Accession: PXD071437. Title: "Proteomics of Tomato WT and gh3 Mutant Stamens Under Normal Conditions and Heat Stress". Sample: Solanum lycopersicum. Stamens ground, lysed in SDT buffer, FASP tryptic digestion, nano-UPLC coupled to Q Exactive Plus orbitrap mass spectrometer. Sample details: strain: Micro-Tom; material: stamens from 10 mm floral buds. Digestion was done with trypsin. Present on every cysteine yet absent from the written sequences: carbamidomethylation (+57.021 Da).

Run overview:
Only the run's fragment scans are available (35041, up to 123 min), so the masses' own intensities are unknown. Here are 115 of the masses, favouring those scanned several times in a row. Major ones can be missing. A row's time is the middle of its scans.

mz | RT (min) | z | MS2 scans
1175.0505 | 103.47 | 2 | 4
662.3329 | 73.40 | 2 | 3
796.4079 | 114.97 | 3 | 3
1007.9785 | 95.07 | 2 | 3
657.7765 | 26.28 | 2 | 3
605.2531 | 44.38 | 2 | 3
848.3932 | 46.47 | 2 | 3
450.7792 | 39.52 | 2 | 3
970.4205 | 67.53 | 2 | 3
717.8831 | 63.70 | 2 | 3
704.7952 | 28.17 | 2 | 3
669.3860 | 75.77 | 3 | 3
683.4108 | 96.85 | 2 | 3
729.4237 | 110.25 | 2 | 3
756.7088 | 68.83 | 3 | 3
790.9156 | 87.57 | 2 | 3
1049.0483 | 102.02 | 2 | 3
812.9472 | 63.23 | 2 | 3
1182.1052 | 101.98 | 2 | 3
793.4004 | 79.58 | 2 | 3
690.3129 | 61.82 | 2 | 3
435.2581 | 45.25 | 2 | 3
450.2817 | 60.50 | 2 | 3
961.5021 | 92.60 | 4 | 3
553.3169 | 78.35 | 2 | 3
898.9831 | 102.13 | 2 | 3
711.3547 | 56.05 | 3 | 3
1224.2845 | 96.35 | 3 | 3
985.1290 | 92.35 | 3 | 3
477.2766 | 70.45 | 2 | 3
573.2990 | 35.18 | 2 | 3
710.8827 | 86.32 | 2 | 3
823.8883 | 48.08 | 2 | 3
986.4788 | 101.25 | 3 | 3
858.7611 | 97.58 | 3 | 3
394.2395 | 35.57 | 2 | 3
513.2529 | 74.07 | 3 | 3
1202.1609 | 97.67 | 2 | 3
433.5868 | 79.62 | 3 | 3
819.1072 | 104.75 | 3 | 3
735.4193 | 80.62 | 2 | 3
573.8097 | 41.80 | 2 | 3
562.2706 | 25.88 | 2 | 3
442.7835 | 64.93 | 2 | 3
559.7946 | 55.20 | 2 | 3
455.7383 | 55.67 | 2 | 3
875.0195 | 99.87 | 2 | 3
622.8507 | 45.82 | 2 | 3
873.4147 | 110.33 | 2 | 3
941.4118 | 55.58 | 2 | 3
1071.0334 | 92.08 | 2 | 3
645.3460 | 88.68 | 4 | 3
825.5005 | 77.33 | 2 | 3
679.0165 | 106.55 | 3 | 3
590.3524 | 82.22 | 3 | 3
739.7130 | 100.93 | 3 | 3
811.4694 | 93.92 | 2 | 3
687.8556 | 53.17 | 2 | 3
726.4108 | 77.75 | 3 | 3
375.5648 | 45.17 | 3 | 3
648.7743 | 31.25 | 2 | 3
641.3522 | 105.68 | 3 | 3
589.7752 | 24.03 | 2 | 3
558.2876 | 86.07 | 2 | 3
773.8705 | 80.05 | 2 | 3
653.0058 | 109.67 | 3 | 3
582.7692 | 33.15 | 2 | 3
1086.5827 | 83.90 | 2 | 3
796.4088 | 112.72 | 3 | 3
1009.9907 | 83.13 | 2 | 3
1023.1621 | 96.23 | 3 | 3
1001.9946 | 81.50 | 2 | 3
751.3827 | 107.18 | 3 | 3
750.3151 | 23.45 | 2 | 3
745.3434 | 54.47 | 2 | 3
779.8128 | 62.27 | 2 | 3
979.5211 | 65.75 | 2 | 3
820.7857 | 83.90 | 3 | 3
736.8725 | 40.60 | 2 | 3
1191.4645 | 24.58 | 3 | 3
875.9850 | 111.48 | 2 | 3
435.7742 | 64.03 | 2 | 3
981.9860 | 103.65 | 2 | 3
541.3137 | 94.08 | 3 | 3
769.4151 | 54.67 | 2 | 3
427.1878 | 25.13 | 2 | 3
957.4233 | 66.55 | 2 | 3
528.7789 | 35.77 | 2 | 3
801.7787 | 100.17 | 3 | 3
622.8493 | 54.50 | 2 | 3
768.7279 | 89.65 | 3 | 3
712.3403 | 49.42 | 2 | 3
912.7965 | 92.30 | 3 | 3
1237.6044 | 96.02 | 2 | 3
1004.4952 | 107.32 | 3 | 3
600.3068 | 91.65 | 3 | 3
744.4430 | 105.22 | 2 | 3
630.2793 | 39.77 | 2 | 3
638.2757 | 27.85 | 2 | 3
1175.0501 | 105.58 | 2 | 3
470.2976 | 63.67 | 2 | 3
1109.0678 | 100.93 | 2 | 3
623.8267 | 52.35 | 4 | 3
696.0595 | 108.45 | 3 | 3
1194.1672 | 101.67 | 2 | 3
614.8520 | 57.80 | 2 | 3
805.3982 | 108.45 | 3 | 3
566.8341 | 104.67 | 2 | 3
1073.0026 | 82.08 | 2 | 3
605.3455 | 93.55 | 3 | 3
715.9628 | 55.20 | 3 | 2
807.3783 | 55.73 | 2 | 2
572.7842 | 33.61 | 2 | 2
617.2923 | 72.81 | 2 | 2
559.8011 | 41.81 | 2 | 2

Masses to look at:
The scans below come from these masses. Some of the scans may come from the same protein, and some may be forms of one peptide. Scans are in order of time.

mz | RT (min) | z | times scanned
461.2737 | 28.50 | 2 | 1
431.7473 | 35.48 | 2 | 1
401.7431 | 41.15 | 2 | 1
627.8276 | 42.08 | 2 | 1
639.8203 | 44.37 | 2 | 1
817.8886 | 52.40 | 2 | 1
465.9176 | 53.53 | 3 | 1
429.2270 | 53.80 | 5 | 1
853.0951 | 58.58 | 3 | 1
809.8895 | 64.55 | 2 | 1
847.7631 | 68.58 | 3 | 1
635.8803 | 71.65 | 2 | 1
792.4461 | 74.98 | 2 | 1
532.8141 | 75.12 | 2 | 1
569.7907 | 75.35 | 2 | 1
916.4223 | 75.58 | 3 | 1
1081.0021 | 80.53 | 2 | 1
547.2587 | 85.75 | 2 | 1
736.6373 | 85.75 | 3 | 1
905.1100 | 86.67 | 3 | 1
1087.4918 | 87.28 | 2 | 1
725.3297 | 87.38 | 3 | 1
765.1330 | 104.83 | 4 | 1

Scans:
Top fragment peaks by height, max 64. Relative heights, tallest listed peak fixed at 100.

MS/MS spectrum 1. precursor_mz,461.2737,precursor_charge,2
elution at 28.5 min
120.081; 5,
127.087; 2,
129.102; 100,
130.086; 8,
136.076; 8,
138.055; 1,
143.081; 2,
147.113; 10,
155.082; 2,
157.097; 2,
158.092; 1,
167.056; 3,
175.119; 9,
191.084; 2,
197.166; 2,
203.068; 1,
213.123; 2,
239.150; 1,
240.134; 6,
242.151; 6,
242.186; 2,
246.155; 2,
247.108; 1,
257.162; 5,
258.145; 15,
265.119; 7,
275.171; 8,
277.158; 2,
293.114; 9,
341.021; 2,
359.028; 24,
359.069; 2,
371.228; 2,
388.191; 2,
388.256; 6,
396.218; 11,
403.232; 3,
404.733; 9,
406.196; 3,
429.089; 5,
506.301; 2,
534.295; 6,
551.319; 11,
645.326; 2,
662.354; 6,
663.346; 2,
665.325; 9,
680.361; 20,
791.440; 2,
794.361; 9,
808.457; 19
Annotated peaks:
m/z 147.11: y(1) +K
m/z 275.17: y(2) +Q
m/z 388.26: y(3) +L
m/z 551.32: y(4) +Y
m/z 680.36: y(5) +E
m/z 808.46: y(6) +K
m/z 404.73: y(6)++
m/z 242.19: b(2) +IK
m/z 371.23: b(3) +E
m/z 534.30: b(4) +Y
m/z 129.10: y(1)-H2O
m/z 130.09: y(1)-NH3
m/z 257.16: y(2)-H2O
m/z 258.15: y(2)-NH3
m/z 662.35: y(5)-H2O
m/z 396.22: y(6)-NH3++
m/z 506.30: a(4)
m/z 406.20: internal EYL
m/z 136.08: imm. Y
Best hit: IKEYLQK (confidence 0.99)
From: 14-3-3 protein 9 (TFT9, P93214)

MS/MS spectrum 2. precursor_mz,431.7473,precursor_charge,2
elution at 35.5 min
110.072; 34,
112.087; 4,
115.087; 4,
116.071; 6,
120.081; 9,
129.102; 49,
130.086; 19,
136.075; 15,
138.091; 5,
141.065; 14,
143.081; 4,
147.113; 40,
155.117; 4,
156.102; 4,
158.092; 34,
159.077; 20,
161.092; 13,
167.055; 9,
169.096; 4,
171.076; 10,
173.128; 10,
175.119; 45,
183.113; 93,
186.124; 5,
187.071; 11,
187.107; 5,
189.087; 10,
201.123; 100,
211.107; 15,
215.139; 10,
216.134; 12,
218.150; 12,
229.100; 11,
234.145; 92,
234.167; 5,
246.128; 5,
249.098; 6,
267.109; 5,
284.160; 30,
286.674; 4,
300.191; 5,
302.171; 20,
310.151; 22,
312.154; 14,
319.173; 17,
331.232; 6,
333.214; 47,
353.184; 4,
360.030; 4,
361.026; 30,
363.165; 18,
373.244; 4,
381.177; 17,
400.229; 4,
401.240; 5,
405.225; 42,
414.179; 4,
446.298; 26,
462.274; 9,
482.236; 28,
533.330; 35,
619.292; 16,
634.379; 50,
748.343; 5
Annotated peaks:
m/z 147.11: y(1) +K
m/z 234.15: y(2) +S
m/z 333.21: y(3) +V
m/z 446.30: y(4) +L
m/z 533.33: y(5) +S
m/z 634.38: y(6) +T
m/z 129.10: y(1)-H2O
m/z 130.09: y(1)-NH3
m/z 216.13: y(2)-H2O
m/z 215.14: y(4)-NH3++
m/z 211.11: b(2)-H2O
m/z 312.15: b(3)-H2O
m/z 201.12: a(2)
m/z 302.17: a(3)
m/z 300.19: internal SLV
m/z 401.24: internal VTSL
Best hit: EVTSLVSK (confidence 0.98)
From: Pectinesterase (LOC101261426, A0A3Q7H5H2)

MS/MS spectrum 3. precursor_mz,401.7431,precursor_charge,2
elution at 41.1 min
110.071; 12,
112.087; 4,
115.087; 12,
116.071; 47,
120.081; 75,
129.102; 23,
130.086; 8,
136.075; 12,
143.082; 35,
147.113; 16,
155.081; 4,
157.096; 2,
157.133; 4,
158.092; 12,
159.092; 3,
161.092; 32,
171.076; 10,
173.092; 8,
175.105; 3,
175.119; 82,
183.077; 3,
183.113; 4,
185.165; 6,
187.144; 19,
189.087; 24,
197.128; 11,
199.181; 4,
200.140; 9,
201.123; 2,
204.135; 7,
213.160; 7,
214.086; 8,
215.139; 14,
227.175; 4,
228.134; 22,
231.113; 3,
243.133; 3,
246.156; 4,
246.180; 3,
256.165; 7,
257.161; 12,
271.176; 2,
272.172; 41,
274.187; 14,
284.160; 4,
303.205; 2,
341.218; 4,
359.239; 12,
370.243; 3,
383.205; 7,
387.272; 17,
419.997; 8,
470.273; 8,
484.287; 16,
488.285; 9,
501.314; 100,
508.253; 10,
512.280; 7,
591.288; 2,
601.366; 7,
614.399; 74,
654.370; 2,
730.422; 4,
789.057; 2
Annotated peaks:
m/z 175.12: y(1) +R
m/z 274.19: y(2) +V
m/z 387.27: y(3) +I
m/z 501.31: y(4) +N
m/z 614.40: y(5) +I
m/z 189.09: b(2) +ST
m/z 158.09: y(1)-NH3
m/z 257.16: y(2)-NH3
m/z 370.24: y(3)-NH3
m/z 484.29: y(4)-NH3
m/z 171.08: b(2)-H2O
m/z 284.16: b(3)-H2O
m/z 161.09: a(2)
m/z 185.17: internal IV-CO
m/z 187.14: internal TI-CO
m/z 197.13: internal TI-H2O
m/z 200.14: internal IN-CO
m/z 213.16: internal IV
m/z 215.14: internal TI
m/z 228.13: internal IN
m/z 341.22: internal INI
m/z 112.09: imm. R-NH3
Best hit: STINIVR (confidence 0.99)
From: Pectinesterase (LOC101261426, A0A3Q7H5H2)

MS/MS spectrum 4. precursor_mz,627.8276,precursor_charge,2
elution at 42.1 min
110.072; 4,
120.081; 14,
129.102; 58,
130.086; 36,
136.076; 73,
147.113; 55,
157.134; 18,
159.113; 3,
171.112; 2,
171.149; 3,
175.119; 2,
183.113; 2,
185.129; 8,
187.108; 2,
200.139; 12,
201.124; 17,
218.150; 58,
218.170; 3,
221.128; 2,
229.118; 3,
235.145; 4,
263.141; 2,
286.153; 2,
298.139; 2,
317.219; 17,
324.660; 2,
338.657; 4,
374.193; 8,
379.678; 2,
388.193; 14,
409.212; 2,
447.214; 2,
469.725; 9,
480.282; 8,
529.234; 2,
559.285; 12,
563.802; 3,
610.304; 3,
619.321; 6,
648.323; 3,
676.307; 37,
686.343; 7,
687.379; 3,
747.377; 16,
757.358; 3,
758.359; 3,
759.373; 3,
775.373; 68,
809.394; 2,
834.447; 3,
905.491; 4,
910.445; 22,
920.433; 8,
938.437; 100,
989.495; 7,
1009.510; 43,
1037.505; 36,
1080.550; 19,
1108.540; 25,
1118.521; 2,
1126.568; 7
Annotated peaks:
m/z 147.11: y(1) +K
m/z 218.15: y(2) +A
m/z 317.22: y(3) +V
m/z 480.28: y(4) +Y
m/z 286.15: b(2) +ER
m/z 529.23: b(4) +EN
m/z 676.31: b(5) +F
m/z 338.66: b(5)++
m/z 775.37: b(6) +V
m/z 388.19: b(6)++
m/z 938.44: b(7) +Y
m/z 469.73: b(7)++
m/z 1037.51: b(8) +V
m/z 1108.54: b(9) +A
m/z 129.10: y(1)-H2O
m/z 130.09: y(1)-NH3
m/z 200.14: y(2)-H2O
m/z 201.12: y(2)-NH3
m/z 757.36: b(6)-H2O
m/z 379.68: b(6)-NH3++
m/z 920.43: b(7)-H2O
m/z 747.38: a(6)
m/z 910.45: a(7)
m/z 1009.51: a(8)
m/z 1080.55: a(9)
m/z 171.11: internal VA
m/z 235.15: internal VY-CO
m/z 263.14: internal VY
m/z 120.08: imm. F
m/z 136.08: imm. Y
Best hit: ERENFVYVAK (confidence 0.99)
From: 14-3-3 protein 9 (TFT9, P93214)

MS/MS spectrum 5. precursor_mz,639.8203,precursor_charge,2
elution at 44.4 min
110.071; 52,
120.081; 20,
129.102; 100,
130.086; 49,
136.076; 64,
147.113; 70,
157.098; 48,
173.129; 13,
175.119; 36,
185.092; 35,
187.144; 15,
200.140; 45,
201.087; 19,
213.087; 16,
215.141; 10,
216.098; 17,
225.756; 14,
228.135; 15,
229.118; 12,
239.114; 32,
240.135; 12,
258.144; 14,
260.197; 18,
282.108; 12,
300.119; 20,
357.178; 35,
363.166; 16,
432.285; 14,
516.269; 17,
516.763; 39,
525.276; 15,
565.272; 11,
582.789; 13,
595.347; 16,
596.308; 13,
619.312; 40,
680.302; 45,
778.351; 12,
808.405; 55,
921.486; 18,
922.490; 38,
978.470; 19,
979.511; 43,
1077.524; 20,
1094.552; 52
Annotated peaks:
m/z 147.11: y(1) +K
m/z 260.20: y(2) +L
m/z 432.29: y(4) +TA
m/z 595.35: y(5) +Y
m/z 922.49: y(9)
m/z 979.51: y(10) +G
m/z 1094.55: y(11) +D
m/z 596.31: y(12)++ +P
m/z 185.09: b(2) +SP
m/z 300.12: b(3) +D
m/z 129.10: y(1)-H2O
m/z 130.09: y(1)-NH3
m/z 1077.52: y(11)-NH3
m/z 282.11: b(3)-H2O
m/z 157.10: a(2)
m/z 136.08: imm. Y
Best hit: SPDGNGGVYTALK (confidence 0.99)
From: UDP-N-acetylglucosamine pyrophosphorylase (LOC101262173, A0A3Q7F0V0)

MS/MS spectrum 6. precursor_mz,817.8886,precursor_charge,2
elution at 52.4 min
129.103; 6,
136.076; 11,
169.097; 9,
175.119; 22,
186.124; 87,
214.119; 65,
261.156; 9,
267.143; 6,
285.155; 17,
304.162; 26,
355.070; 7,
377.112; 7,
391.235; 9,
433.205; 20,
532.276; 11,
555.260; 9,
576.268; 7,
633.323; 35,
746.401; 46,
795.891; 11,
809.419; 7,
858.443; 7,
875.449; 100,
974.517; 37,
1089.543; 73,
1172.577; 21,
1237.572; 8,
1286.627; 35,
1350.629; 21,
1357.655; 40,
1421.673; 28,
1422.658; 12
Annotated peaks:
m/z 175.12: y(1) +R
m/z 304.16: y(2) +E
m/z 433.21: y(3) +E
m/z 532.28: y(4) +V
m/z 633.32: y(5) +T
m/z 746.40: y(6) +L
m/z 875.45: y(7) +E
m/z 974.52: y(8) +V
m/z 1089.54: y(9) +D
m/z 1350.63: y(11) +NM[Oxidation]
m/z 1421.67: y(12) +A
m/z 214.12: b(2) +NV
m/z 285.16: b(3) +A
m/z 1172.58: y(10)-CH4SO
m/z 1286.63: y(11)-CH4SO
m/z 1357.66: y(12)-CH4SO
m/z 267.14: b(3)-H2O
m/z 186.12: a(2)
m/z 377.11: internal NM[Oxidation]D
Best hit: NVANM[Oxidation]DVELTVEER (confidence 0.99)
From: 14-3-3 protein 9 (TFT9, P93214)

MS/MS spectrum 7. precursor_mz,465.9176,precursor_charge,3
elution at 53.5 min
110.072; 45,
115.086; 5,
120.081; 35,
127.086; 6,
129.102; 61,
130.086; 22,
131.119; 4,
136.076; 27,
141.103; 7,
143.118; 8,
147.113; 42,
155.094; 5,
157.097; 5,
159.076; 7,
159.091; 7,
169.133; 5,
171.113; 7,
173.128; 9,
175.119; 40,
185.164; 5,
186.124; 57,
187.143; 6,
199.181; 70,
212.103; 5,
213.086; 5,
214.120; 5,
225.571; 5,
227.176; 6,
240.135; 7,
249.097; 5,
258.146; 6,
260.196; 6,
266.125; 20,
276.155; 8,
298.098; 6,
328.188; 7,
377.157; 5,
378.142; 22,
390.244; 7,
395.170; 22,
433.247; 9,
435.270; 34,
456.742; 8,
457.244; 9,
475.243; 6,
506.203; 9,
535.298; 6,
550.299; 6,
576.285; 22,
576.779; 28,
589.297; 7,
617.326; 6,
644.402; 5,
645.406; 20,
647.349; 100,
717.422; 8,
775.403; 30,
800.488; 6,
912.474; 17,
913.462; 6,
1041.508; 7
Annotated peaks:
m/z 175.12: y(1) +R
m/z 435.27: y(3) +FL
m/z 550.30: y(4) +D
m/z 647.35: y(5) +P
m/z 775.40: y(6) +Q
m/z 912.47: y(7) +H
m/z 456.74: y(7)++
m/z 1041.51: y(8) +E
m/z 227.18: b(2) +LI
m/z 576.29: y(9)-H2O++
m/z 576.78: y(9)-NH3++
m/z 199.18: a(2)
m/z 213.09: internal PD
m/z 266.13: internal HQ
m/z 377.16: internal QEH-H2O
m/z 395.17: internal QEH
m/z 110.07: imm. H
m/z 120.08: imm. F
Best hit: LIQEHQPDFLR (confidence 0.99)
From: a variant or close relative of Ubiquitin receptor RAD23 (A0A3Q7EYX0)

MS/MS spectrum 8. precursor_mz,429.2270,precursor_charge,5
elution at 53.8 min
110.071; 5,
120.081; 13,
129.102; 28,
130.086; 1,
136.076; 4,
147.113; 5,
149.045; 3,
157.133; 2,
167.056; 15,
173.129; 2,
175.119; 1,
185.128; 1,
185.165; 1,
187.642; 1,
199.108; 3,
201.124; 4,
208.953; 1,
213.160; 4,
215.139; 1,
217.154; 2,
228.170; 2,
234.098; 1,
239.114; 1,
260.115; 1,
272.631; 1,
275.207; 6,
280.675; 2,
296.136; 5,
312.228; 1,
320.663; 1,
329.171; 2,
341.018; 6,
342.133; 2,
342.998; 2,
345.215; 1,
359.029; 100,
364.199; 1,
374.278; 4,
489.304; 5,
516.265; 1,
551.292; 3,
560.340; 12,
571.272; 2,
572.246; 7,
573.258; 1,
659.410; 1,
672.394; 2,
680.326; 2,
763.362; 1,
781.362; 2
Annotated peaks:
m/z 147.11: y(1) +K
m/z 275.21: y(2) +K
m/z 374.28: y(3) +V
m/z 187.64: y(3)++
m/z 489.30: y(4) +D
m/z 560.34: y(5) +A
m/z 280.68: y(5)++
m/z 659.41: y(6) +V
m/z 551.29: y(10)++
m/z 296.14: b(3) +GTH
m/z 572.25: b(5) +FE
m/z 129.10: y(1)-H2O
m/z 130.09: y(1)-NH3
m/z 342.13: internal PED
m/z 110.07: imm. H
m/z 120.08: imm. F
Best hit: GTHFEIEVKPEDTVADVKK (confidence 0.99)
From: Ubiquitin receptor RAD23 (A0A3Q7EYX0)

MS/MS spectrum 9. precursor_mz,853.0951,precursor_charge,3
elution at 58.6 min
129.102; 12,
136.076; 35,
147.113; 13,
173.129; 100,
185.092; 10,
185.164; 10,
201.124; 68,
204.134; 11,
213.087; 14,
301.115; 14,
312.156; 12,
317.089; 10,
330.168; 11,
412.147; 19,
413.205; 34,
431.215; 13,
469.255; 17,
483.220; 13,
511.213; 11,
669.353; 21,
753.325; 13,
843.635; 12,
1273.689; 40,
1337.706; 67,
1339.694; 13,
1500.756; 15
Annotated peaks:
m/z 147.11: y(1) +K
m/z 204.13: y(2) +G
m/z 469.26: y(4) +HQ
m/z 1337.71: y(12)
m/z 669.35: y(12)++
m/z 1500.76: y(13) +Y
m/z 201.12: b(2) +SI
m/z 330.17: b(3) +E
m/z 431.22: b(4) +T
m/z 129.10: y(1)-H2O
m/z 312.16: b(3)-H2O
m/z 413.21: b(4)-H2O
m/z 173.13: a(2)
m/z 301.12: internal GQD
m/z 136.08: imm. Y
Best hit: SIETVQGQDVYPAAQQM[Oxidation]LIHQGK (confidence 0.90)
From: Ubiquitin receptor RAD23 (A0A3Q7EYX0)

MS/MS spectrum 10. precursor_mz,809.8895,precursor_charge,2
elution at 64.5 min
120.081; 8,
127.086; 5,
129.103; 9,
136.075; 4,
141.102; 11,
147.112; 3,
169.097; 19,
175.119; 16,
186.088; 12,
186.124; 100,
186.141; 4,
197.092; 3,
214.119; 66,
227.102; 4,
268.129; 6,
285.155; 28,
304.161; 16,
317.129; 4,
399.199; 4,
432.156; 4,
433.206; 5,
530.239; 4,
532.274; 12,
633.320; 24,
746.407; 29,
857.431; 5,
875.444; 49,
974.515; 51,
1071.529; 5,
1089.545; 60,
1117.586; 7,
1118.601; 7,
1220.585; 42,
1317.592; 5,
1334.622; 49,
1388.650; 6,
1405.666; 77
Compared with scan 6, this peptide measures about 16.00 Da lighter. Shared peaks include that scan's y(2), y(3), y(4), y(5), y(6), y(7), y(8) and y(9). Shifted by that mass: that scan's y(11) to 1334.62, y(12) to 1405.67.
Annotated peaks:
m/z 175.12: y(1) +R
m/z 304.16: y(2) +E
m/z 433.21: y(3) +E
m/z 532.27: y(4) +V
m/z 633.32: y(5) +T
m/z 746.41: y(6) +L
m/z 875.44: y(7) +E
m/z 974.52: y(8) +V
m/z 1089.55: y(9) +D
m/z 1220.59: y(10) +M
m/z 1334.62: y(11) +N
m/z 1405.67: y(12) +A
m/z 214.12: b(2) +NV
m/z 285.16: b(3) +A
m/z 399.20: b(4) +N
m/z 530.24: b(5) +M
m/z 857.43: y(7)-H2O
m/z 1071.53: y(9)-H2O
m/z 1317.59: y(11)-NH3
m/z 1388.65: y(12)-NH3
m/z 197.09: b(2)-NH3
m/z 268.13: b(3)-NH3
m/z 186.12: a(2)
m/z 186.09: internal AN
m/z 317.13: internal ANM
m/z 432.16: internal ANMD
Best hit: NVANMDVELTVEER (confidence 0.99)
From: 14-3-3 protein 9 (TFT9, P93214)

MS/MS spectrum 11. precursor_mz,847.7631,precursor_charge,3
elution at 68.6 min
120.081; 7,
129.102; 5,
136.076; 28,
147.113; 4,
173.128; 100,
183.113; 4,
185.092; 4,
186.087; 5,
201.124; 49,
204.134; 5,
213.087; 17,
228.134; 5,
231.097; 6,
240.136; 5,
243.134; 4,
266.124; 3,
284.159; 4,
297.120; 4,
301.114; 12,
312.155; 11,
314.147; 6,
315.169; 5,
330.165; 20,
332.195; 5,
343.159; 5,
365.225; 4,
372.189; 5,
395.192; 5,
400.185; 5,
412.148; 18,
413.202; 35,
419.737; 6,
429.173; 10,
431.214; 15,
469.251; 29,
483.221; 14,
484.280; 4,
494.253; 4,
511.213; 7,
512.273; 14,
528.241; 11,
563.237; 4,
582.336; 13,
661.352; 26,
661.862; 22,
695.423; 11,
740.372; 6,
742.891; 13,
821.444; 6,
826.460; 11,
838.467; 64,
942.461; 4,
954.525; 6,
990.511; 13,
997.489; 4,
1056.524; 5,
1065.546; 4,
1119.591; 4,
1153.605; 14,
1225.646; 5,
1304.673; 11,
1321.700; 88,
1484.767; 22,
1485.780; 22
Against scan 9, the neutral mass is about 16.00 Da lighter. Recurring here: scan 9's b(2), b(3), b(4), y(1), y(2) and y(4). Moved by the same mass, divided by the ion's charge: scan 9's y(12) to 1321.70, y(12)++ to 661.35, y(13) to 1484.77.
Annotated peaks:
m/z 147.11: y(1) +K
m/z 204.13: y(2) +G
m/z 332.20: y(3) +Q
m/z 469.25: y(4) +H
m/z 582.34: y(5) +I
m/z 695.42: y(6) +L
m/z 826.46: y(7) +M
m/z 954.53: y(8) +Q
m/z 1153.61: y(10) +AQ
m/z 1321.70: y(12) +PA
m/z 661.35: y(12)++
m/z 1484.77: y(13) +Y
m/z 742.89: y(13)++
m/z 942.46: y(17)++
m/z 201.12: b(2) +SI
m/z 330.17: b(3) +E
m/z 431.21: b(4) +T
m/z 129.10: y(1)-H2O
m/z 315.17: y(3)-NH3
m/z 1065.55: y(9)-NH3
m/z 1304.67: y(12)-NH3
m/z 997.49: y(18)-H2O++
m/z 183.11: b(2)-H2O
m/z 312.16: b(3)-H2O
m/z 413.20: b(4)-H2O
m/z 512.27: b(5)-H2O
m/z 173.13: a(2)
m/z 186.09: internal QG
m/z 213.09: internal ET-H2O
m/z 228.13: internal VQ
m/z 231.10: internal ET
m/z 240.14: internal PAA
m/z 243.13: internal IE
m/z 266.12: internal HQ
m/z 301.11: internal GQD
m/z 314.15: internal QGQ
m/z 343.16: internal QDV
m/z 400.19: internal GQDV
m/z 429.17: internal QGQD
m/z 136.08: imm. Y
m/z 1485.78: y(13) M+1
Best hit: SIETVQGQDVYPAAQQMLIHQGK (confidence 0.99)
From: Ubiquitin receptor RAD23 (A0A3Q7EYX0)

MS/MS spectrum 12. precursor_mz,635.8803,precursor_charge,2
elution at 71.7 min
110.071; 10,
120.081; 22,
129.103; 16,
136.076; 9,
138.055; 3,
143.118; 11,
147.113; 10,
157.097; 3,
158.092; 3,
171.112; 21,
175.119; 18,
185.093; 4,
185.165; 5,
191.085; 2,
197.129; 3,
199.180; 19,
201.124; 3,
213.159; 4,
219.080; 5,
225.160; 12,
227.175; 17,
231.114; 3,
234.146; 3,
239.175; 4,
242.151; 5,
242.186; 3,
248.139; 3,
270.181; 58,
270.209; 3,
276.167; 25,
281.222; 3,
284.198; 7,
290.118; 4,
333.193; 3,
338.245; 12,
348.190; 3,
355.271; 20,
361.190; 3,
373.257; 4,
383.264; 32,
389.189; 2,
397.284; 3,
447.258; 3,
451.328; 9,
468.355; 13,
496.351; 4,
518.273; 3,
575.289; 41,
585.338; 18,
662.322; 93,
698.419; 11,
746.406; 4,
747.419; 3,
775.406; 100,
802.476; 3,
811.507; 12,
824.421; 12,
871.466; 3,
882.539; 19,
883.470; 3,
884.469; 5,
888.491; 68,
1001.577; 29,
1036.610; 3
Annotated peaks:
m/z 175.12: y(1) +R
m/z 276.17: y(2) +T
m/z 333.19: y(3) +G
m/z 518.27: y(5) +GQ
m/z 575.29: y(6) +G
m/z 662.32: y(7) +S
m/z 775.41: y(8) +L
m/z 888.49: y(9) +L
m/z 1001.58: y(10) +L
m/z 171.11: b(2) +LG
m/z 270.18: b(3) +V
m/z 383.26: b(4) +L
m/z 496.35: b(5) +L
m/z 158.09: y(1)-NH3
m/z 871.47: y(9)-NH3
m/z 143.12: a(2)
m/z 242.19: a(3)
m/z 355.27: a(4)
m/z 468.36: a(5)
m/z 129.10: internal GV-CO
m/z 157.10: internal GV
m/z 185.17: internal VL-CO
m/z 199.18: internal LL-CO
m/z 201.12: internal LS
m/z 213.16: internal VL
m/z 227.18: internal LL
Best hit: LGVLLLSGGQGTR (confidence 0.99)
From: UDP-N-acetylglucosamine pyrophosphorylase (LOC101262173, A0A3Q7F0V0)
Apparently also in the isolation window: AVAM[Oxidation]ALLPDVVR, charge 2, m/z 635.86; its peaks: b(3) 242.15, y(3) 373.26, y(5) 585.34, y(6) 698.42, y(7) 811.51, y(8) 882.54

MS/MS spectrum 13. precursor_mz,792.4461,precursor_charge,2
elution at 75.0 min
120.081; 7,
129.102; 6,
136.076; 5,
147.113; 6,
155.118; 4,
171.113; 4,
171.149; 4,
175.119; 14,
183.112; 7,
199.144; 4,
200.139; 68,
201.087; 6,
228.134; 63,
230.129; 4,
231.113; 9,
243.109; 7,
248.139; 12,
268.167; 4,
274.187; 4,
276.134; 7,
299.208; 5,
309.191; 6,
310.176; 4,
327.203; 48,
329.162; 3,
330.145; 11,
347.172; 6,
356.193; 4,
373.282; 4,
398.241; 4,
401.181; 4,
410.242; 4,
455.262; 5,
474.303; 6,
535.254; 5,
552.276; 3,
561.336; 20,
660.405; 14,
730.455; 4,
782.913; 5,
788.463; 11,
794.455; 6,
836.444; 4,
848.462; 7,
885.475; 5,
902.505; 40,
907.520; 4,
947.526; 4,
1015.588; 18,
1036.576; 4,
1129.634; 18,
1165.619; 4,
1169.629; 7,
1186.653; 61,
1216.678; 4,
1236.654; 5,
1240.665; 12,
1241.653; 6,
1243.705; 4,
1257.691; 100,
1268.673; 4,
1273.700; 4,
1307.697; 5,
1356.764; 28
Annotated peaks:
m/z 175.12: y(1) +R
m/z 274.19: y(2) +V
m/z 474.30: y(4) +SL
m/z 561.34: y(5) +S
m/z 660.41: y(6) +V
m/z 788.46: y(7) +Q
m/z 902.51: y(8) +N
m/z 1015.59: y(9) +L
m/z 1129.63: y(10) +N
m/z 1186.65: y(11) +G
m/z 1257.69: y(12) +A
m/z 1356.76: y(13) +V
m/z 228.13: b(2) +NL
m/z 327.20: b(3) +V
m/z 398.24: b(4) +A
m/z 455.26: b(5) +G
m/z 885.48: y(8)-NH3
m/z 1169.63: y(11)-NH3
m/z 1240.67: y(12)-NH3
m/z 309.19: b(3)-H2O
m/z 310.18: b(3)-NH3
m/z 552.28: b(6)-NH3
m/z 200.14: a(2)
m/z 299.21: a(3)
m/z 171.11: internal VA
m/z 243.11: internal NQ
m/z 356.19: internal LNQ
Best hit: NLVAGNLNQVSSLVR (confidence 0.99)
From: Pectinesterase (LOC101261426, A0A3Q7H5H2)

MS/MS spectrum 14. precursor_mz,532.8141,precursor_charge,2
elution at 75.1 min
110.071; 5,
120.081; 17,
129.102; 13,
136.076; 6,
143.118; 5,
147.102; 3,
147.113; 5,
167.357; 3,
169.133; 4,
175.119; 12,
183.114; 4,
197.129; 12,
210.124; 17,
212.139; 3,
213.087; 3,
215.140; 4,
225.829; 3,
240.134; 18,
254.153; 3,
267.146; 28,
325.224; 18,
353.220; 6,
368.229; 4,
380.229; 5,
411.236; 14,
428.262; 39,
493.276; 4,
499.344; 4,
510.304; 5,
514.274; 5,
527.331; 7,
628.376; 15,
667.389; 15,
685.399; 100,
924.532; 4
Annotated peaks:
m/z 175.12: y(1) +R
m/z 215.14: b(2) +TL
m/z 428.26: b(4) +RG
m/z 628.38: b(6) +LS
m/z 197.13: b(2)-H2O
m/z 411.24: b(4)-NH3
m/z 136.08: imm. Y
Best hit: TLRGLSYVR (confidence 0.55) or none of these (confidence 0.45)
From: Mediator of RNA polymerase II transcription subunit 13 (LOC101261015, A0A3Q7GUT5), if the peptide is right

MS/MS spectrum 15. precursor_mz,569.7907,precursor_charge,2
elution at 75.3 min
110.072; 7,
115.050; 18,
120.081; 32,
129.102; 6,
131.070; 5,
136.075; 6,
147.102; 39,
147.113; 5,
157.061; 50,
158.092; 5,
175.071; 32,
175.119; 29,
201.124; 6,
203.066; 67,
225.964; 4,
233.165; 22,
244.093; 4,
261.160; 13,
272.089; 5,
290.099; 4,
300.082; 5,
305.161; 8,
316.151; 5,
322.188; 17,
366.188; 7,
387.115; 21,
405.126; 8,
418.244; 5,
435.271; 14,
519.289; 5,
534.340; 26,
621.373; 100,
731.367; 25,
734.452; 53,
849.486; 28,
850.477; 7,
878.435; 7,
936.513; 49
Annotated peaks:
m/z 175.12: y(1) +R
m/z 322.19: y(2) +F
m/z 435.27: y(3) +L
m/z 534.34: y(4) +V
m/z 621.37: y(5) +S
m/z 734.45: y(6) +L
m/z 849.49: y(7) +D
m/z 936.51: y(8) +S
m/z 203.07: b(2) +SD
m/z 290.10: b(3) +S
m/z 405.13: b(4) +D
m/z 158.09: y(1)-NH3
m/z 305.16: y(2)-NH3
m/z 418.24: y(3)-NH3
m/z 272.09: b(3)-H2O
m/z 387.12: b(4)-H2O
m/z 175.07: a(2)
m/z 201.12: internal LS
m/z 233.17: internal LF-CO
m/z 261.16: internal LF
m/z 316.15: internal SDL
m/z 120.08: imm. F
Best hit: SDSDLSVLFR (confidence 0.99)
From: Pectinesterase (LOC101261426, A0A3Q7H5H2)

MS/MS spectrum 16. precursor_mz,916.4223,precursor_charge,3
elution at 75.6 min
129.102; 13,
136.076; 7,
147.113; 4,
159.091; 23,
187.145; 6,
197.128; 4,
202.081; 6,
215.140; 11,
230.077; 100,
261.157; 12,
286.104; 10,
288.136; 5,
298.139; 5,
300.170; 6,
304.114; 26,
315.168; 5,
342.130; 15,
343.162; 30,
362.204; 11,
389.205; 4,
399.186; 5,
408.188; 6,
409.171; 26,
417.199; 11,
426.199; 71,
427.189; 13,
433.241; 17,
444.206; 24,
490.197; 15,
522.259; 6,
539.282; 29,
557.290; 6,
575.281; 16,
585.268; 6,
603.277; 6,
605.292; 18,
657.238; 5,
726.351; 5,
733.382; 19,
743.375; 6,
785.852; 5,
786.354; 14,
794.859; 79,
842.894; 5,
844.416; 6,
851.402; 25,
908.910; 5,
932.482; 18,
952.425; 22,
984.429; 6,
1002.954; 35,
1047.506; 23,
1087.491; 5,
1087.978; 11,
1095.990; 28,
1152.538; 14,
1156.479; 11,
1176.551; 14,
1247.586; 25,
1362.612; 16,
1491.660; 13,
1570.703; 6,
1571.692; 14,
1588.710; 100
Annotated peaks:
m/z 147.11: y(1) +K
m/z 261.16: y(2) +N
m/z 362.20: y(3) +T
m/z 433.24: y(4) +A
m/z 605.29: y(6) +GD
m/z 733.38: y(7) +K
m/z 932.48: y(9) +AQ
m/z 1047.51: y(10) +D
m/z 1176.55: y(11) +E
m/z 1247.59: y(12) +A
m/z 1362.61: y(13) +D
m/z 1491.66: y(14) +E
m/z 1588.71: y(15) +P
m/z 794.86: y(15)++
m/z 851.40: y(16)++ +L
m/z 908.91: y(17)++ +D
m/z 952.43: y(18)++ +S
m/z 1002.95: y(19)++ +T
m/z 1095.99: y(20)++ +W
m/z 1152.54: y(21)++ +L
m/z 230.08: b(2) +DN
m/z 343.16: b(3) +L
m/z 444.21: b(4) +T
m/z 557.29: b(5) +L
m/z 743.38: b(6) +W
m/z 844.42: b(7) +T
m/z 129.10: y(1)-H2O
m/z 1570.70: y(15)-H2O
m/z 785.85: y(15)-H2O++
m/z 786.35: y(15)-NH3++
m/z 842.89: y(16)-NH3++
m/z 1087.49: y(20)-NH3++
m/z 426.20: b(4)-H2O
m/z 427.19: b(4)-NH3
m/z 539.28: b(5)-H2O
m/z 726.35: b(6)-NH3
m/z 202.08: a(2)
m/z 315.17: a(3)
m/z 187.15: internal LT-CO
m/z 197.13: internal LT-H2O
m/z 215.14: internal LT
m/z 286.10: internal TSD-H2O
m/z 288.14: internal WT
m/z 300.17: internal LW
m/z 304.11: internal TSD
m/z 342.13: internal PED
m/z 417.20: internal TSDL
m/z 490.20: internal WTSD
m/z 657.24: internal PEDAED
m/z 159.09: imm. W
Best hit: DNLTLWTSDLPEDAEDAQKGDATNK (confidence 0.99)
From: 14-3-3 protein 9 (TFT9, P93214)

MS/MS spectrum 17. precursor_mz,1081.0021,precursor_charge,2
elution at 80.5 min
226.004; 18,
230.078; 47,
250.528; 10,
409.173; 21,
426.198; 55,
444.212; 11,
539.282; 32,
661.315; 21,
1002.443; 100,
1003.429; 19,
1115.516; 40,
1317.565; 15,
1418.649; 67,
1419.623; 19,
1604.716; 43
Compared with scan 16, this peptide measures about 586.26 Da lighter. Shared peaks include that scan's b(2) and b(4). Moved by the same mass: that scan's y(12) to 661.32 (y(6) here), y(15) to 1002.44 (y(9) here).
Annotated peaks:
m/z 661.32: y(6)
m/z 1002.44: y(9) +PED
m/z 1115.52: y(10) +L
m/z 1317.57: y(12) +SD
m/z 1418.65: y(13) +T
m/z 1604.72: y(14) +W
m/z 230.08: b(2) +DN
m/z 444.21: b(4) +LT
m/z 426.20: b(4)-H2O
m/z 539.28: b(5)-H2O
Best hit: DNLTLWTSDLPEDAEDAQK (confidence 0.90)
From: 14-3-3 protein 9 (TFT9, P93214)

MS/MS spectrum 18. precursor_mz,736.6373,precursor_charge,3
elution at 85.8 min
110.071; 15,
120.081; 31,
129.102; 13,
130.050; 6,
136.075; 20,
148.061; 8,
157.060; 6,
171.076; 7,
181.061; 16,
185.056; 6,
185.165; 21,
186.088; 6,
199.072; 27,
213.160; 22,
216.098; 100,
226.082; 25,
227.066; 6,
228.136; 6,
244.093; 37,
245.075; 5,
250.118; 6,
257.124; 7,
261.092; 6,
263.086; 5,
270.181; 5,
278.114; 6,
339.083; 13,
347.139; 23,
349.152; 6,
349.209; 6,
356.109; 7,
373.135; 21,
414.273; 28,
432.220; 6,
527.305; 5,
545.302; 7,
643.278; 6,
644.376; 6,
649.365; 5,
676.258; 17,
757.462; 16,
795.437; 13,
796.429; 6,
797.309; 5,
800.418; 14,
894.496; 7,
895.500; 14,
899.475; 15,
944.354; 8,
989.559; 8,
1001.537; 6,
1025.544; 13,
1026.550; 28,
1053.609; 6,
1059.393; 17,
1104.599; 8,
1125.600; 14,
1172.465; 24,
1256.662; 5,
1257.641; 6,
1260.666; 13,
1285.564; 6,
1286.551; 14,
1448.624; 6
Annotated peaks:
m/z 148.06: y(1) +E
m/z 263.09: y(2) +D
m/z 676.26: y(5) +HEF
m/z 944.35: y(7) +HM
m/z 1059.39: y(8) +D
m/z 1172.47: y(9) +L
m/z 1285.56: y(10) +L
m/z 643.28: y(10)++
m/z 1448.62: y(11) +Y
m/z 244.09: b(2) +NE
m/z 373.14: b(3) +E
m/z 130.05: y(1)-H2O
m/z 245.08: y(2)-H2O
m/z 226.08: b(2)-H2O
m/z 227.07: b(2)-NH3
m/z 356.11: b(3)-NH3
m/z 216.10: a(2)
m/z 186.09: internal AN
m/z 250.12: internal NY-CO
m/z 257.12: internal AAN
m/z 261.09: internal EM
m/z 278.11: internal NY
m/z 349.15: internal ANY
m/z 110.07: imm. H
m/z 120.08: imm. F
m/z 136.08: imm. Y
Best hit: NEEMAANYLLDHMHEFDE (confidence 0.99)
From: Ubiquitin receptor RAD23 (A0A3Q7EYX0)

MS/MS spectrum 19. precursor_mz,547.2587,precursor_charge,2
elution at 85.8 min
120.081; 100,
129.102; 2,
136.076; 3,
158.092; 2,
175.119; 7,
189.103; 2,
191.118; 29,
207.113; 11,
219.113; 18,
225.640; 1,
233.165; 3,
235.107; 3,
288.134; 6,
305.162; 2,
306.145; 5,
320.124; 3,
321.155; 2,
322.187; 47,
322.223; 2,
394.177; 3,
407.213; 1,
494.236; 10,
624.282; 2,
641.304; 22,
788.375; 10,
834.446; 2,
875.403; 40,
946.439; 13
Annotated peaks:
m/z 175.12: y(1) +R
m/z 322.19: y(2) +F
m/z 494.24: y(4) +GD
m/z 641.30: y(5) +F
m/z 321.16: y(5)++
m/z 788.38: y(6) +F
m/z 875.40: y(7) +S
m/z 946.44: y(8) +A
m/z 219.11: b(2) +FA
m/z 306.15: b(3) +S
m/z 158.09: y(1)-NH3
m/z 305.16: y(2)-NH3
m/z 624.28: y(5)-NH3
m/z 288.13: b(3)-H2O
m/z 191.12: a(2)
m/z 207.11: internal SF-CO
m/z 235.11: internal SF
m/z 320.12: internal FGD
m/z 120.08: imm. F
Best hit: FASFFGDFR (confidence 0.99)
From: Pectinesterase (LOC101261426, A0A3Q7H5H2)

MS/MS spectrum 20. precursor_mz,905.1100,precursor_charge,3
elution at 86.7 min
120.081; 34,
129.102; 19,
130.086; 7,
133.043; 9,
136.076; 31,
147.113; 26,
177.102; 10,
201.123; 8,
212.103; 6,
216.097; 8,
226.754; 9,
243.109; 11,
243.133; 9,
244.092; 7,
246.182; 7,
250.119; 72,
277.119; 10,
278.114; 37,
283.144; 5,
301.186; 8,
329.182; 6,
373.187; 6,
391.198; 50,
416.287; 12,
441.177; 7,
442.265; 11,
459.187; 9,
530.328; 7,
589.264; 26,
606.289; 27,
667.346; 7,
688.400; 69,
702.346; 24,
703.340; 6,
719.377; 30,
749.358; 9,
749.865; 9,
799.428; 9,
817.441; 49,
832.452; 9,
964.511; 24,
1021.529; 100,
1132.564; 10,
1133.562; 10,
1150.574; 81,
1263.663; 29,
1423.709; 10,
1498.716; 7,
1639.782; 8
Annotated peaks:
m/z 147.11: y(1) +K
m/z 246.18: y(2) +V
m/z 416.29: y(4) +GL
m/z 530.33: y(5) +N
m/z 688.40: y(7) +GT
m/z 817.44: y(8) +E
m/z 964.51: y(9) +F
m/z 1021.53: y(10) +G
m/z 1150.57: y(11) +E
m/z 1263.66: y(12) +I
m/z 278.11: b(2) +NY
m/z 391.20: b(3) +L
m/z 606.29: b(6) +SGA
m/z 719.38: b(7) +L
m/z 832.45: b(8) +I
m/z 129.10: y(1)-H2O
m/z 130.09: y(1)-NH3
m/z 799.43: y(8)-H2O
m/z 1132.56: y(11)-H2O
m/z 703.34: y(13)-H2O++
m/z 373.19: b(3)-H2O
m/z 589.26: b(6)-NH3
m/z 702.35: b(7)-NH3
m/z 250.12: a(2)
m/z 201.12: internal LS
m/z 216.10: internal TN
m/z 243.11: internal NQ
m/z 243.13: internal IE
m/z 244.09: internal QD
m/z 277.12: internal FE
m/z 329.18: internal LSGA
m/z 459.19: internal NQDT
m/z 120.08: imm. F
m/z 133.04: imm. C(cam)
m/z 136.08: imm. Y
m/z 1133.56: y(11)-H2O M+1
Best hit: NYLSGALINQDTCIEGFEGTNGLVK (confidence 0.99)
From: Pectinesterase (LOC101261426, A0A3Q7H5H2)

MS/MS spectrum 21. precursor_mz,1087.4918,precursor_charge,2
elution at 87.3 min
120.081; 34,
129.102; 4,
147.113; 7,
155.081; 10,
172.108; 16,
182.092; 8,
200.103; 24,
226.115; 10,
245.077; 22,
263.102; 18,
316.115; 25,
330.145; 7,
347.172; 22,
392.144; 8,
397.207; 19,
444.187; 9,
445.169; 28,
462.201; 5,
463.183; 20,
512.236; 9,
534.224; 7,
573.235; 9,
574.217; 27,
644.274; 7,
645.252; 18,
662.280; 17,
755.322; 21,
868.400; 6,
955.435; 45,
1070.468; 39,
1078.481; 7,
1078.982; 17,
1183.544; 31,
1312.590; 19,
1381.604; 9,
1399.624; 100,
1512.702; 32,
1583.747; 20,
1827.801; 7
Annotated peaks:
m/z 147.11: y(1) +K
m/z 397.21: y(3) +SY
m/z 512.24: y(4) +D
m/z 755.32: y(6) +NE
m/z 868.40: y(7) +L
m/z 955.44: y(8) +S
m/z 1070.47: y(9) +D
m/z 1183.54: y(10) +L
m/z 1312.59: y(11) +E
m/z 1399.62: y(12) +S
m/z 1512.70: y(13) +I
m/z 1583.75: y(14) +A
m/z 1827.80: y(16) +DE
m/z 200.10: b(2) +QA
m/z 347.17: b(3) +F
m/z 462.20: b(4) +D
m/z 662.28: b(6) +EA
m/z 129.10: y(1)-H2O
m/z 1381.60: y(12)-H2O
m/z 182.09: b(2)-H2O
m/z 330.15: b(3)-NH3
m/z 444.19: b(4)-H2O
m/z 445.17: b(4)-NH3
m/z 573.24: b(5)-H2O
m/z 574.22: b(5)-NH3
m/z 644.27: b(6)-H2O
m/z 645.25: b(6)-NH3
m/z 172.11: a(2)
m/z 1078.48: p-H2O++
m/z 1078.98: p-NH3++
m/z 245.08: internal DE
m/z 263.10: internal FD
m/z 316.12: internal DEA
m/z 392.14: internal FDE
m/z 463.18: internal AFDE
m/z 120.08: imm. F
Best hit: QAFDEAISELDSLNEDSYK (confidence 0.99)
From: 14-3-3 protein 9 (TFT9, P93214)

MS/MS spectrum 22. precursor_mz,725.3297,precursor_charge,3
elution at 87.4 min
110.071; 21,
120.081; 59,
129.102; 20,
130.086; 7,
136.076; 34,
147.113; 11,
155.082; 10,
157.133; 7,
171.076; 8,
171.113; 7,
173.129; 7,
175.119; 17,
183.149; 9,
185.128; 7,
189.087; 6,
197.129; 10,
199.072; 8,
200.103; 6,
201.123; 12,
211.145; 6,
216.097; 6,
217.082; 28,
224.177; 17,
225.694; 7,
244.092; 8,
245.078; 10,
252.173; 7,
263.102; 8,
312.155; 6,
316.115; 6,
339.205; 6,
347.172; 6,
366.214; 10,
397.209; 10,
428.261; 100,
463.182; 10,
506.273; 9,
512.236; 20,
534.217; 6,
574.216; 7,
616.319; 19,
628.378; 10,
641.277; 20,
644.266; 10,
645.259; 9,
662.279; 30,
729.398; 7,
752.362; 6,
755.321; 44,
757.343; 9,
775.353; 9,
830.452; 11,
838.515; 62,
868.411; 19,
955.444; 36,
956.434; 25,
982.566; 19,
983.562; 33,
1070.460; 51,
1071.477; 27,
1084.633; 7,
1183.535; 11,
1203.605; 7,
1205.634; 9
Same neutral mass as scan 21, in a different charge state and at about the same time. Recurring here: that scan's b(6), y(1), y(3), y(4), y(6), y(7), y(8) and y(9).
Annotated peaks:
m/z 147.11: y(1) +K
m/z 397.21: y(3) +SY
m/z 512.24: y(4) +D
m/z 641.28: y(5) +E
m/z 755.32: y(6) +N
m/z 868.41: y(7) +L
m/z 955.44: y(8) +S
m/z 1070.46: y(9) +D
m/z 200.10: b(2) +QA
m/z 347.17: b(3) +F
m/z 662.28: b(6) +DEA
m/z 129.10: y(1)-H2O
m/z 130.09: y(1)-NH3
m/z 574.22: b(5)-NH3
m/z 644.27: b(6)-H2O
m/z 316.12: internal DEA
m/z 463.18: internal AFDE
m/z 120.08: imm. F
m/z 136.08: imm. Y
Best hit: QAFDEAISELDSLNEDSYK (confidence 0.99)
From: 14-3-3 protein 9 (TFT9, P93214)

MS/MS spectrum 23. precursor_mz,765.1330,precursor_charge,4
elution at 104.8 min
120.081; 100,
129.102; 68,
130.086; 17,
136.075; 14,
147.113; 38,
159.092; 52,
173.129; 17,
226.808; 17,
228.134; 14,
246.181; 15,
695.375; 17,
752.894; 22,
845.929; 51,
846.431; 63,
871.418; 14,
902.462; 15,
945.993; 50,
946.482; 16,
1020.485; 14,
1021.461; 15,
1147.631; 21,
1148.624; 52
Annotated peaks:
m/z 147.11: y(1) +K
m/z 246.18: y(2) +V
m/z 1147.63: y(10)
m/z 695.38: y(12)++ +EL
m/z 752.89: y(13)++ +D
m/z 845.93: y(14)++ +W
m/z 902.46: y(15)++ +L
m/z 945.99: y(16)++ +S
m/z 129.10: y(1)-H2O
m/z 130.09: y(1)-NH3
m/z 120.08: imm. F
m/z 136.08: imm. Y
m/z 159.09: imm. W
m/z 846.43: y(14)++ M+1
Best hit: LKDYGQEDAFSLWDELSSEEKDLLVK (confidence 0.90)
From: UDP-N-acetylglucosamine pyrophosphorylase (LOC101262173, A0A3Q7F0V0)

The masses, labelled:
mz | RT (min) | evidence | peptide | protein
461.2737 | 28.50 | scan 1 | IKEYLQK | TFT9
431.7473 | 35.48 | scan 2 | EVTSLVSK | Pectinesterase (A0A3Q7H5H2)
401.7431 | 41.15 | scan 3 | STINIVR | Pectinesterase (A0A3Q7H5H2)
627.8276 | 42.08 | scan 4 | ERENFVYVAK | TFT9
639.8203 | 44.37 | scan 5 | SPDGNGGVYTALK | UDP-N-acetylglucosamine pyrophosphorylase (A0A3Q7F0V0)
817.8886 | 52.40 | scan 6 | NVANM[Oxidation]DVELTVEER | TFT9
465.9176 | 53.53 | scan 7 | LIQEHQPDFLR | a variant or close relative of Ubiquitin receptor RAD23 (A0A3Q7EYX0)
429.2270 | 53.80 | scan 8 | GTHFEIEVKPEDTVADVKK | Ubiquitin receptor RAD23 (A0A3Q7EYX0)
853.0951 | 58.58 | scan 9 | SIETVQGQDVYPAAQQM[Oxidation]LIHQGK | Ubiquitin receptor RAD23 (A0A3Q7EYX0)
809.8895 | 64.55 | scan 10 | NVANMDVELTVEER | TFT9
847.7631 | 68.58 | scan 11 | SIETVQGQDVYPAAQQMLIHQGK | Ubiquitin receptor RAD23 (A0A3Q7EYX0)
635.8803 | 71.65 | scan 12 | LGVLLLSGGQGTR | UDP-N-acetylglucosamine pyrophosphorylase (A0A3Q7F0V0)
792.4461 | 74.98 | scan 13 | NLVAGNLNQVSSLVR | Pectinesterase (A0A3Q7H5H2)
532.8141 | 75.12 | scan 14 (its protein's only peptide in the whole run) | TLRGLSYVR (uncertain) | Mediator of RNA polymerase II transcription subunit 13 (A0A3Q7GUT5), if the peptide is right (rests on one peptide)
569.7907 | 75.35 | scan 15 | SDSDLSVLFR | Pectinesterase (A0A3Q7H5H2)
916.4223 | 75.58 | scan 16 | DNLTLWTSDLPEDAEDAQKGDATNK | TFT9
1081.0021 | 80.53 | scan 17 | DNLTLWTSDLPEDAEDAQK | TFT9
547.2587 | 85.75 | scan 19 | FASFFGDFR | Pectinesterase (A0A3Q7H5H2)
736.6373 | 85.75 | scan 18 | NEEMAANYLLDHMHEFDE | Ubiquitin receptor RAD23 (A0A3Q7EYX0)
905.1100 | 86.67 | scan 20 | NYLSGALINQDTCIEGFEGTNGLVK | Pectinesterase (A0A3Q7H5H2)
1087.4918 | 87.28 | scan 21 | QAFDEAISELDSLNEDSYK | TFT9
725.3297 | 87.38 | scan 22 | QAFDEAISELDSLNEDSYK | TFT9
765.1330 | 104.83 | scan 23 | LKDYGQEDAFSLWDELSSEEKDLLVK | UDP-N-acetylglucosamine pyrophosphorylase (A0A3Q7F0V0)

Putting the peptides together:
- Scans 1, 4, 6, 10, 16, 17, 21 and 22: 6 peptides of 14-3-3 protein 9 (TFT9, P93214). These scans cover residues 6-15, 32-45, 85-91, 200-218 and 229-253 of its 261 residues.
- Scans 2, 3, 13, 15, 19 and 20: 6 peptides of Pectinesterase (LOC101261426, A0A3Q7H5H2). These scans cover residues 52-75, 120-159 and 339-348 of its 541 residues.
- Scans 5, 12 and 23: 3 peptides of UDP-N-acetylglucosamine pyrophosphorylase (LOC101262173, A0A3Q7F0V0). These scans cover residues 22-47, 110-122 and 229-241 of its 485 residues.
- Scans 7, 8, 9, 11 and 18: 4 peptides of Ubiquitin receptor RAD23 (A0A3Q7EYX0) or of its close relatives.